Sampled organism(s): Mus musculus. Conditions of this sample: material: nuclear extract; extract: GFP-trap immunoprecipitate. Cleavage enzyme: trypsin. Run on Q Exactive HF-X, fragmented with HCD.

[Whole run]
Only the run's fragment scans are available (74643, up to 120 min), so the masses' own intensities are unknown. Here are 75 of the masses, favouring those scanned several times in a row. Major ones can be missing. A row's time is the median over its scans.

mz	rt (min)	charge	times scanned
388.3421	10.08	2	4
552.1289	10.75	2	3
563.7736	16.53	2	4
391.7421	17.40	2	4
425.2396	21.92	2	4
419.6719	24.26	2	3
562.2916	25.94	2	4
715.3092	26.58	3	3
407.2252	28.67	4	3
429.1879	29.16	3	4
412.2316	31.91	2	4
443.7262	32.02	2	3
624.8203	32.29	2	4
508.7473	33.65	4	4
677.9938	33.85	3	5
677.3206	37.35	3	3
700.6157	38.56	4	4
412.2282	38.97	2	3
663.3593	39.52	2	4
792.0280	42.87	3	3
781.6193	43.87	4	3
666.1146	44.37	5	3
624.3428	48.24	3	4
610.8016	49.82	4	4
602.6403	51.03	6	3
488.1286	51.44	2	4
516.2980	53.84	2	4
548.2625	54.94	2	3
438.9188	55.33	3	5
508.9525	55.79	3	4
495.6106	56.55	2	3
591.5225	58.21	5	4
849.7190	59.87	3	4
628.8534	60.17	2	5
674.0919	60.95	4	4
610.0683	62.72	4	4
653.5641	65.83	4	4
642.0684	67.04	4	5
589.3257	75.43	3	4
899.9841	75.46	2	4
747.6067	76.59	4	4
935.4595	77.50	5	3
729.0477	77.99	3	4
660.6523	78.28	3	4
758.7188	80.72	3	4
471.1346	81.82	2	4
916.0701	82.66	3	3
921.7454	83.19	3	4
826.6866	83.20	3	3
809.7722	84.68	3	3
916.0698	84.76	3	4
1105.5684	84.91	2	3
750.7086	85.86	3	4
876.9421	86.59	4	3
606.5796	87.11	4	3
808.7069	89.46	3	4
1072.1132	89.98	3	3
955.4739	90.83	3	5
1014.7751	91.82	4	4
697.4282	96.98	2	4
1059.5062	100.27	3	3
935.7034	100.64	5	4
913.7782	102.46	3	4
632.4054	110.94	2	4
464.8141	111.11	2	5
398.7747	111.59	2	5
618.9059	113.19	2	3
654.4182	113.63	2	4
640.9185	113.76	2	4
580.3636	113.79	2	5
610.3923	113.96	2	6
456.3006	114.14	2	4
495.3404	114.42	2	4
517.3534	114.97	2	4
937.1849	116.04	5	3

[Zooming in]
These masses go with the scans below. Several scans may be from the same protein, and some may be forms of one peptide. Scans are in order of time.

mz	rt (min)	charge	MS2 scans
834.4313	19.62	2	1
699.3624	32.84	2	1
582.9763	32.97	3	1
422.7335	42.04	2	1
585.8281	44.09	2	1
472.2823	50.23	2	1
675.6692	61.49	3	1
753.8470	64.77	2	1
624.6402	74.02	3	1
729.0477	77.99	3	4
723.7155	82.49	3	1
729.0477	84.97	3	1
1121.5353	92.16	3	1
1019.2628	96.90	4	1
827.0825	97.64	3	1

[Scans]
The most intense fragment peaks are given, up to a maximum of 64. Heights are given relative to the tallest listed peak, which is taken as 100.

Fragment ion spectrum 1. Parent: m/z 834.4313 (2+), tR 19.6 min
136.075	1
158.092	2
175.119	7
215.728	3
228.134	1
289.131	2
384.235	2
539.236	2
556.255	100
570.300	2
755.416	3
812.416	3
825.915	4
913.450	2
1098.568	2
Explained peaks: y1 +R (175.12), y7 (755.42), y10 +NQT (1098.57), b2 +VQ (228.13), b3 +R (384.24), b5 +GE (570.30), b8 +NQT (913.45), y1-17 (158.09), precursor-17(2+) (825.92)
Shortlist: {"VQRGENQTPVQGQAR": "90%"}
Source protein: a variant or close relative of Bromodomain adjacent to zinc finger domain protein 2A (Baz2a, Q91YE5)

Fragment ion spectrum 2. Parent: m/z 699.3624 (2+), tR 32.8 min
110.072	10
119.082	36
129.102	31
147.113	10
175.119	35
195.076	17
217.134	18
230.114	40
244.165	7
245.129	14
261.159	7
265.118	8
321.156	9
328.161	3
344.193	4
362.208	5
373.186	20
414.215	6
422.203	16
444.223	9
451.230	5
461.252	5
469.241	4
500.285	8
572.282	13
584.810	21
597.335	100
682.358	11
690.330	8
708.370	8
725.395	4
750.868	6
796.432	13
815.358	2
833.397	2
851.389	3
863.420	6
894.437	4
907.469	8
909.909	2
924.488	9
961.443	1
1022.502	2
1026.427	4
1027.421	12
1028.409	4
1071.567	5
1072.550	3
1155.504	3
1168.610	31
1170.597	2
Explained peaks: y1 +K (147.11), y4 +PQQ (500.29), y5 +P (597.34), y6 +Q (725.40), y7 +A (796.43), y8 +Q (924.49), y9 +F (1071.57), y10 +P (1168.61), y10(2+) (584.81), b2 +TQ (230.11), y1-18 (129.10), y6-17 (708.37), y8-17 (907.47), int. PF-28 (217.13), int. PF (245.13), int. QAQ (328.16), int. QPF (373.19), int. PFQA (444.22), int. QPPQ (451.23), int. PFQAQ (572.28)
Shortlist: {"TQPFQAQPPQQK": "99%"}
Source protein: Bromodomain adjacent to zinc finger domain protein 2A (Baz2a, Q91YE5)

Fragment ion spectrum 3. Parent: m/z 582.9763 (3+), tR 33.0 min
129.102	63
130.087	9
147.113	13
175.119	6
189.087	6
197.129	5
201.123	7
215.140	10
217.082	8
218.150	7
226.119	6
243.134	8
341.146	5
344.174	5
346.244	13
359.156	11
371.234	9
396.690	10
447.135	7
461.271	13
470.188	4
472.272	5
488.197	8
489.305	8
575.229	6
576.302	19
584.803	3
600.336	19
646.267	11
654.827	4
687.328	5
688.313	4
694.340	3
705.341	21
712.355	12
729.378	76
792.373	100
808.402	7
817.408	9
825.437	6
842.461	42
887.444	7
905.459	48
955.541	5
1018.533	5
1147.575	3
Explained peaks: y1 +K (147.11), y2 +A (218.15), y3 +K (346.24), y4 +D (461.27), y5 +D (576.30), y6 +E (705.34), y7 +S (792.37), y7(2+) (396.69), y8 +L (905.46), y9 +I (1018.53), y10 +E (1147.58), b3 +KLE (371.23), b4 +T (472.27), b5 +Q (600.34), b6 +E (729.38), b7 +I (842.46), b8 +L (955.54), y1-18 (129.10), y1-17 (130.09), y2-17 (201.12), y6-18 (687.33), y6-17 (688.31), y6-18(2+) (344.17), y8-18 (887.44), b6-17 (712.36), b7-17 (825.44), int. SE-28 (189.09), int. LE-28 (215.14), int. SE (217.08), int. LE (243.13), int. ETQ-18 (341.15), int. ETQ (359.16), int. SEDD (447.14), int. ETQE (488.20)
Shortlist: {"KLETQEILSEDDKAK": "99%"}
Source protein: Bromodomain adjacent to zinc finger domain protein 2A (Baz2a, Q91YE5)

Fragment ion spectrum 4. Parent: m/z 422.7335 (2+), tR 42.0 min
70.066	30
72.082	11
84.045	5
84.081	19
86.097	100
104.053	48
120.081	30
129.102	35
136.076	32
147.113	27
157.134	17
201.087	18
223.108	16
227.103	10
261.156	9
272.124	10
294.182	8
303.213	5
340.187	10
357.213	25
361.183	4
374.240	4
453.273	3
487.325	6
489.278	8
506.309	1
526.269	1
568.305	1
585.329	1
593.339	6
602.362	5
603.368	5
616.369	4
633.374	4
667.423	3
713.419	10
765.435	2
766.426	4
Explained peaks: y1 +K (147.11), y2 +N (261.16), y3 +L (374.24), y4 +L (487.33), y5 +E (616.37), y6 +P (713.42), y6(2+) (357.21), y1-18 (129.10), int. PE (227.10), int. PEL (340.19), int. PELL (453.27), imm. P (70.07), imm. E-18 (84.05), imm. K-17 (84.08), imm. L/I (86.10), imm. M (104.05)
Shortlist: {"MPELLNK": "98%"}
Source protein: Bromodomain adjacent to zinc finger domain protein 2A (Baz2a, Q91YE5)

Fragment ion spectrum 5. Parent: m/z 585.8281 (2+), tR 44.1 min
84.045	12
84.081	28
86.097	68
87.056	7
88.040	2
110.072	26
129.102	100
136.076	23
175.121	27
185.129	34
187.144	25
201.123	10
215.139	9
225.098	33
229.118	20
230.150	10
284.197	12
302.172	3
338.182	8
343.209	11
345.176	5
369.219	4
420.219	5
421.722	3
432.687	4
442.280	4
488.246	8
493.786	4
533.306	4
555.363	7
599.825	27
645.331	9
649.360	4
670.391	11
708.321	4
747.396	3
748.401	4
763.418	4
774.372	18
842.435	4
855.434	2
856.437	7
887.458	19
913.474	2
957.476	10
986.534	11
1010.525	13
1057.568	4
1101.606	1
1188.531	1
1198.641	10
Explained peaks: y1 +R (175.12), y5 (645.33), y6 +E (774.37), y7 +L (887.46), y8 +V (986.53), y9 +A (1057.57), b2 +LA (185.13), b3 +V (284.20), imm. E-18 (84.05), imm. L/I (86.10), imm. N (87.06)
Shortlist: {"LAVLEQNVER": "99%"}
Source protein: Bromodomain adjacent to zinc finger domain protein 2A (Baz2a, Q91YE5)
Looks chimeric with: TKDLVPDSTKDLVPAR, charge 3, m/z 585.66; its peaks: b2 (230.15), y3 (343.21), b3 (345.18), y4 (442.28), y5 (555.36), y6 (670.39), b8 (856.44), y11 (1198.64)

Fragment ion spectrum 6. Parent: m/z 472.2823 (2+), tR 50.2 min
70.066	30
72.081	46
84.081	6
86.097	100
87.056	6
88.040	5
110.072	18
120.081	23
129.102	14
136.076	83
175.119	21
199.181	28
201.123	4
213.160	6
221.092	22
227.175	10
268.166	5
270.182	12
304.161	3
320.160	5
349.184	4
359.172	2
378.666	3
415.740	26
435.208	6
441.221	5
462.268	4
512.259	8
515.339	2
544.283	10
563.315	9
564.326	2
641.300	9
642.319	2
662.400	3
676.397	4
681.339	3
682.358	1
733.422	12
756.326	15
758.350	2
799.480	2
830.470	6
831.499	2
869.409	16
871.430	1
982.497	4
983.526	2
Explained peaks: y1 +R (175.12), y3 +SS (349.18), y4 +L (462.27), y5 +T (563.32), y6 +L (676.40), y7 +G (733.42), y8 +P (830.47), y8(2+) (415.74), b3 +IPG (268.17), imm. P (70.07), imm. L/I (86.10)
Shortlist: {"IPGLTLSSR": "99%"}
Source protein: Bromodomain adjacent to zinc finger domain protein 2A (Baz2a, Q91YE5)
Looks chimeric with: YGVIILDEAHER, charge 3, m/z 472.25; its peaks: b2 (221.09), y2 (304.16), b3 (320.16), y3 (441.22), y4 (512.26), y5 (641.30), y6 (756.33), y7 (869.41), y8 (982.50)

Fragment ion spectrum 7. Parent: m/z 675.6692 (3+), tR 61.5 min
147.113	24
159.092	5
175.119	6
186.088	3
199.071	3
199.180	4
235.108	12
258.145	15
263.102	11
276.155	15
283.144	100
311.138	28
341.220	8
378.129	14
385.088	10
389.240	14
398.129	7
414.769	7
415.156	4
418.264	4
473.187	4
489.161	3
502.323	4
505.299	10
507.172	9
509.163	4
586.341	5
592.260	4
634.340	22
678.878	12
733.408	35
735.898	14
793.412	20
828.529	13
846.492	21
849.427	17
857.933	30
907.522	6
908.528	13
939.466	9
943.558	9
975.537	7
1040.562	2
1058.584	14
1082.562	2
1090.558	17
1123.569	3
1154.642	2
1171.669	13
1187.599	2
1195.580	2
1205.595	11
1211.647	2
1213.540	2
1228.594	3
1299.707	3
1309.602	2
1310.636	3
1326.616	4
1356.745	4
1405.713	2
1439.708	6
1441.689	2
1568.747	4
Explained peaks: y1 +K (147.11), y2 +E (276.16), y3 +L (389.24), y4 +I (502.32), y7 +ARV (828.53), y7(2+) (414.77), y8 +D (943.56), y9 +D (1058.58), y10 +L (1171.67), y10(2+) (586.34), y12 +GQ (1356.75), y12(2+) (678.88), y13(2+) +N (735.90), y14(2+) +D (793.41), y15(2+) +E (857.93), y16(2+) +Y (939.47), b2 +FY (311.14), y2-18 (258.15), y10-17 (1154.64), y15-17(2+) (849.43), a2 (283.14), int. GQ (186.09), int. DNGQ (415.16)
Shortlist: {"FYEDNGQLDDARVILEK": "99%"}
Source protein: Pre-mRNA-splicing factor SYF1 (Xab2, Q9DCD2)

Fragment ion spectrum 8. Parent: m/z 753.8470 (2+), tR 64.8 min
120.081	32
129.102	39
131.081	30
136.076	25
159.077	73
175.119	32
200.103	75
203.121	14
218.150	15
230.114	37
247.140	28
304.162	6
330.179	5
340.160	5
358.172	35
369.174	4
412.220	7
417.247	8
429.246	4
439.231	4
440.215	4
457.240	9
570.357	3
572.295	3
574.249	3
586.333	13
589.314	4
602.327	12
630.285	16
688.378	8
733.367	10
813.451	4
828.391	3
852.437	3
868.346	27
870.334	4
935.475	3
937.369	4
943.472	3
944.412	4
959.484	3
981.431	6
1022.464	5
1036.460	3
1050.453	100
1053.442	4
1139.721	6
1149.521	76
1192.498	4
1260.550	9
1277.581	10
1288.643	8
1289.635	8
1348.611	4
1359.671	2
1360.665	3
Explained peaks: -
Shortlist: unidentified

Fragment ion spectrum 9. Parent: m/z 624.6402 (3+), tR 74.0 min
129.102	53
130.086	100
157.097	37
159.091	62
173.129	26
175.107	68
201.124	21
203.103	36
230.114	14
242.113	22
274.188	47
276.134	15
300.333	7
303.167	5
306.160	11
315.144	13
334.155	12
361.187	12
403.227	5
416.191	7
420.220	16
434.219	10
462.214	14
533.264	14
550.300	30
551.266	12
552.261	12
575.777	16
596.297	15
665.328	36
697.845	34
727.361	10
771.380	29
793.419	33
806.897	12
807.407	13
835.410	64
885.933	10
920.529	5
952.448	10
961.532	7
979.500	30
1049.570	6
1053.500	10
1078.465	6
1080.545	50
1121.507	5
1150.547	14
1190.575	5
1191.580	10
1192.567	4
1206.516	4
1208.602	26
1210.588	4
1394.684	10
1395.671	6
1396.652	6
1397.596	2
Explained peaks: y2 +VR (274.19), y3 +E (403.23), y4 +F (550.30), y5 +D (665.33), y6 +K (793.42), y7 +W (979.50), y8 +T (1080.55), y9 +Q (1208.60), y10 +W (1394.68), y10(2+) (697.85), y11(2+) +F (771.38), y12(2+) +A (806.90), y13(2+) +G (835.41), y14(2+) +T (885.93), b2 +TT (203.10), y9-17 (1191.58), y9-17(2+) (596.30), b3-18 (242.11), a2 (175.11), int. QT (230.11), int. GAF (276.13), int. FW-28 (306.16), int. WQ (315.14), int. FW (334.16), int. WQT (416.19), int. FWQ (462.21), imm. W (159.09)
Shortlist: {"TTGAFWQTWKDFEVR": "99%"}
Source protein: Pre-mRNA-splicing factor SYF1 (Xab2, Q9DCD2)

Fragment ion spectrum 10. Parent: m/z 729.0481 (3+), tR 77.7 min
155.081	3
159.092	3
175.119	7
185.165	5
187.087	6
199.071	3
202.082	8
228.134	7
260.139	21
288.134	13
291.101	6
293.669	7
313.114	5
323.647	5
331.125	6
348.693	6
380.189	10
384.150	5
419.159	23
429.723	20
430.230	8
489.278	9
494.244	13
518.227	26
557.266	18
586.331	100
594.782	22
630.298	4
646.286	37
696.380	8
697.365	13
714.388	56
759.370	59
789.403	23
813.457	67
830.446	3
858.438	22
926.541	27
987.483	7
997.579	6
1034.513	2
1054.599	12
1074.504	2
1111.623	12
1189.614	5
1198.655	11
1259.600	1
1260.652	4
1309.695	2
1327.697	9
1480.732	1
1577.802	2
Explained peaks: y1 +R (175.12), y11 (1327.70), b6 (646.29), b7 +L (759.37), b8 +V (858.44), a8 (830.45)
Shortlist: {"M(ox)NTSPVLVTVMLLFM(ox)LGMR": "55%", "M(ox)NTSPVLVTVM(ox)LLFMLGMR": "20%", "M(ox)NTSPVLVTVMLLFMLGM(ox)R": "10%"}
Too few site-determining ions to place the modification firmly.
Source protein: T cell receptor alpha variable 6-4 (Trav6-4, A0A075B6B4)

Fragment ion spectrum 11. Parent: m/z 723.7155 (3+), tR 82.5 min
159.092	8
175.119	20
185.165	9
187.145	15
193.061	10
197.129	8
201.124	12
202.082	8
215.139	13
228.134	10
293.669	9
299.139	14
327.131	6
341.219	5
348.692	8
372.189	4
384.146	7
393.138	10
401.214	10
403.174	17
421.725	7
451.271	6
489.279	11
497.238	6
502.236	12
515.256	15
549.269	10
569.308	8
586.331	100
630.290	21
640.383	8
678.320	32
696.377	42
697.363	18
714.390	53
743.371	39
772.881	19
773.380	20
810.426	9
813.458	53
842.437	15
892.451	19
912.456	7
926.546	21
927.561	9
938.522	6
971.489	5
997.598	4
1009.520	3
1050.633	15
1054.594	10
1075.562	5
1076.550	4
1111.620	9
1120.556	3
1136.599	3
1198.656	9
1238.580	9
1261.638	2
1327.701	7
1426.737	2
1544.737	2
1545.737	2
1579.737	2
Explained peaks: y1 +R (175.12), y11 (1327.70), y12 +V (1426.74), b6 (630.29), b7 +L (743.37), b8 +V (842.44)
Shortlist: {"MNTSPVLVTVM(ox)LLFMLGMR": "25%", "MNTSPVLVTVMLLFM(ox)LGMR": "25%", "MNTSPVLVTVMLLFMLGM(ox)R": "10%"}
Too few site-determining ions to place the modification firmly.
Source protein: T cell receptor alpha variable 6-4 (Trav6-4, A0A075B6B4), if the peptide is right

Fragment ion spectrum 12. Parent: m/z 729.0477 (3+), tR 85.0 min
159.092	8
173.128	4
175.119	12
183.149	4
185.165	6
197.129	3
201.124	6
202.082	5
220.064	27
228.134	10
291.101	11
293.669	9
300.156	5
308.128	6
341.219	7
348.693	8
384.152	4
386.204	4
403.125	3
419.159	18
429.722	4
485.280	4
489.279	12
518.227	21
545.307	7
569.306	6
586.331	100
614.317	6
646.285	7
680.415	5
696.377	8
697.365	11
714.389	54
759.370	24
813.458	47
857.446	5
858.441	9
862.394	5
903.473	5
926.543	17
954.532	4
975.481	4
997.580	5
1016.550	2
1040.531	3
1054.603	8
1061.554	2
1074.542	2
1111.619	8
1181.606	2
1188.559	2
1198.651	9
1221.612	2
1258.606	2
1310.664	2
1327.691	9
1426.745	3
Explained peaks: y1 +R (175.12), y11 (1327.69), y12 +V (1426.75), b6 (646.29), b7 +L (759.37), b8 +V (858.44), y11-17 (1310.66), b10-18 (1040.53), b11-17 (1188.56)
Shortlist: {"M(ox)NTSPVLVTVM(ox)LLFMLGMR": "35%", "M(ox)NTSPVLVTVMLLFM(ox)LGMR": "20%"}
Too few site-determining ions to place the modification firmly.
Source protein: T cell receptor alpha variable 6-4 (Trav6-4, A0A075B6B4), if the peptide is right

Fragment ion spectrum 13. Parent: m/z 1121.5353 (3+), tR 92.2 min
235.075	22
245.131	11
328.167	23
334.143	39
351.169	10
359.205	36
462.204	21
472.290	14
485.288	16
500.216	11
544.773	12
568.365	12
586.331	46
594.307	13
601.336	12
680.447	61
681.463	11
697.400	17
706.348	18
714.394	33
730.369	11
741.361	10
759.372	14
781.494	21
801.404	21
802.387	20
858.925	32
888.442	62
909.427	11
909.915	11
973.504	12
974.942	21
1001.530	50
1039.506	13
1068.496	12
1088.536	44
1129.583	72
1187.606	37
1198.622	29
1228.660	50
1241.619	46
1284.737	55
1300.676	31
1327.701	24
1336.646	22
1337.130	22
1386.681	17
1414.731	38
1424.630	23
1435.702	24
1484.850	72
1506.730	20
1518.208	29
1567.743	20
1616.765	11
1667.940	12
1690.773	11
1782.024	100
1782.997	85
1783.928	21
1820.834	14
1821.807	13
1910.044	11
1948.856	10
Explained peaks: y3 +PSR (359.21), y4 +I (472.29), y5 +E (601.34), y6 +E (730.37), y7 +A (801.40), y8 +S (888.44), y9 +L (1001.53), y10 +Q (1129.58), y11 +V (1228.66), y12 +W (1414.73), y26(2+) (1518.21), y27(2+) +V (1567.74), b3 +MPV (328.17), b5 +GD (500.22), b12 (1424.63), b16 (1820.83), b17 +Q (1948.86), b17(2+) (974.94)
Shortlist: {"MPVGDFFEERDTPEGLQWVQLSAEEIPSR": "99%"}
Source protein: Bromodomain adjacent to zinc finger domain protein 2A (Baz2a, Q91YE5)
Looks chimeric with: M(ox)SVQPTVSLGGFEITPPVVLR, charge 2, m/z 1122.11; its peaks: b2 (235.08), b3 (334.14), b4 (462.20), y6 (680.45), b7 (759.37), y7 (781.49), y12 (1284.74), y14 (1484.85), y17 (1782.02)

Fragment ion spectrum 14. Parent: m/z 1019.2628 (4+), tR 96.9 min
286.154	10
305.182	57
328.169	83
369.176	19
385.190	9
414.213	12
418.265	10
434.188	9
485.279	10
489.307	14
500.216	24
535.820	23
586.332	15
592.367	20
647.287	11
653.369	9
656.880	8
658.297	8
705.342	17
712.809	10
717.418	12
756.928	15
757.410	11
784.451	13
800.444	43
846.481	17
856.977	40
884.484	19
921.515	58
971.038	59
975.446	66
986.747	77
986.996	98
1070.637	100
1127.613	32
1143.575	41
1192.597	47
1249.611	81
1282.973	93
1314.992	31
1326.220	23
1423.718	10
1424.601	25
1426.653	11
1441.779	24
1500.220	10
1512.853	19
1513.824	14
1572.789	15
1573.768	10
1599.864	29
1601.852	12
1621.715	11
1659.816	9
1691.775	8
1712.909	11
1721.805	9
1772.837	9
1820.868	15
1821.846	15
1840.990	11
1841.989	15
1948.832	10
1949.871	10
Against scan 13, the neutral mass is about 711.44 Da heavier. The peaks in common include scan 13's b3, b5 and b12. Shifted by that mass: scan 13's y3 to 1070.64 (y10 here), y6 to 1441.78 (y13 here), y7 to 1512.85 (y14 here), y8 to 1599.86 (y15 here), y10 to 1840.99 (y17 here).
Explained peaks: y3 +TGK (305.18), y4 +I (418.27), y5 +A (489.31), y10 (1070.64), y10(2+) (535.82), y11(2+) +I (592.37), y12(2+) +E (656.88), y13 +E (1441.78), y14 +A (1512.85), y14(2+) (756.93), y15 +S (1599.86), y15(2+) (800.44), y16(2+) +L (856.98), y17 +Q (1840.99), y20(2+) +QWV (1127.61), y33(3+) (1249.61), y35(3+) +PV (1314.99), b3 +MPV (328.17), b4 +G (385.19), b5 +D (500.22), b6 +F (647.29), b12 (1424.60), b12(2+) (712.81), int. WV (286.15), int. PVGD (369.18), int. QWV (414.21), int. SRIQ (485.28), int. PSRIQA (653.37), y17 isotope (1841.99)
Shortlist: {"MPVGDFFEERDTPEGLQWVQLSAEEIPSRIQAITGK": "99%"}
Source protein: Bromodomain adjacent to zinc finger domain protein 2A (Baz2a, Q91YE5)

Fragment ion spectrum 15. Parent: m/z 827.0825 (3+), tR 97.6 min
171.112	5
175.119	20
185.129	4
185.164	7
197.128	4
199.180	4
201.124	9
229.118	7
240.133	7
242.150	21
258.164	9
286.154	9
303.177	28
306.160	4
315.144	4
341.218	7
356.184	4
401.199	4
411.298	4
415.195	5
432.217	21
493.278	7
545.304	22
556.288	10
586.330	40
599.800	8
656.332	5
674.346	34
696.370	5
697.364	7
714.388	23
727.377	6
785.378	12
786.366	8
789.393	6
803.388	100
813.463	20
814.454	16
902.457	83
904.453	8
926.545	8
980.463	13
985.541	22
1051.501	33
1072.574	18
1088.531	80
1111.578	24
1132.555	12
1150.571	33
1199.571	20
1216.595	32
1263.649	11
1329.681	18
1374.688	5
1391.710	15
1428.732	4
Explained peaks: y1 +R (175.12), y2 +Q (303.18), y3 +E (432.22), y4 +L (545.30), y5 +E (674.35), y6 +E (803.39), y7 +V (902.46), y8 +W (1088.53), y9 +Q (1216.60), y10 +L (1329.68), y11 +V (1428.73), b8 (980.46), b9 +A (1051.50), b10 +V (1150.57), b11 +L (1263.65), b12 +Q (1391.71), b12(2+) (696.37), b13(2+) +W (789.39), y2-17 (286.15), y3-17 (415.20), y5-18 (656.33), y6-18 (785.38), y6-17 (786.37), y9-17 (1199.57), y9-18(2+) (599.80), b2-18 (240.13), b10-18 (1132.56), b12-17 (1374.69), int. AV (171.11), int. LA (185.13), int. DL-28 (201.12), int. DL (229.12), int. LQ (242.15), int. QW (315.14), int. VLQ (341.22)
Shortlist: {"EKTYETDLAVLQWVEELEQR": "99%"}
Source protein: Bromodomain adjacent to zinc finger domain protein 2A (Baz2a, Q91YE5)

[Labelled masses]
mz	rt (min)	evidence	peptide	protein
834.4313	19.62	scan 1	VQRGENQTPVQGQAR	a variant or close relative of Baz2a
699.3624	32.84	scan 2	TQPFQAQPPQQK	Baz2a
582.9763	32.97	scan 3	KLETQEILSEDDKAK	Baz2a
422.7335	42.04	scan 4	MPELLNK	Baz2a
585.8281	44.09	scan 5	LAVLEQNVER	Baz2a
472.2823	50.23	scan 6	IPGLTLSSR	Baz2a
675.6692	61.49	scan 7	FYEDNGQLDDARVILEK	Xab2
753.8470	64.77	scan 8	no label	-
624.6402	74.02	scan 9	TTGAFWQTWKDFEVR	Xab2
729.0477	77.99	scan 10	M(ox)NTSPVLVTVMLLFM(ox)LGMR (site uncertain)	Trav6-4
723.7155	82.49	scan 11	MNTSPVLVTVM(ox)LLFMLGMR (only a guess)	Trav6-4, if the peptide is right
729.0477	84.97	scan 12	M(ox)NTSPVLVTVM(ox)LLFMLGMR (only a guess)	Trav6-4, if the peptide is right
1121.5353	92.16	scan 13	MPVGDFFEERDTPEGLQWVQLSAEEIPSR	Baz2a
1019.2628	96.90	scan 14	MPVGDFFEERDTPEGLQWVQLSAEEIPSRIQAITGK	Baz2a
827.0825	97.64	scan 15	EKTYETDLAVLQWVEELEQR	Baz2a

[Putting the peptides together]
- Scans 1, 2, 3, 4, 5, 6, 13, 14 and 15: 9 peptides of Bromodomain adjacent to zinc finger domain protein 2A (Baz2a, Q91YE5) or of its close relatives.
- Scans 7 and 9: 2 peptides of Pre-mRNA-splicing factor SYF1 (Xab2, Q9DCD2). These scans cover residues 404-420 and 699-713 of its 855 residues.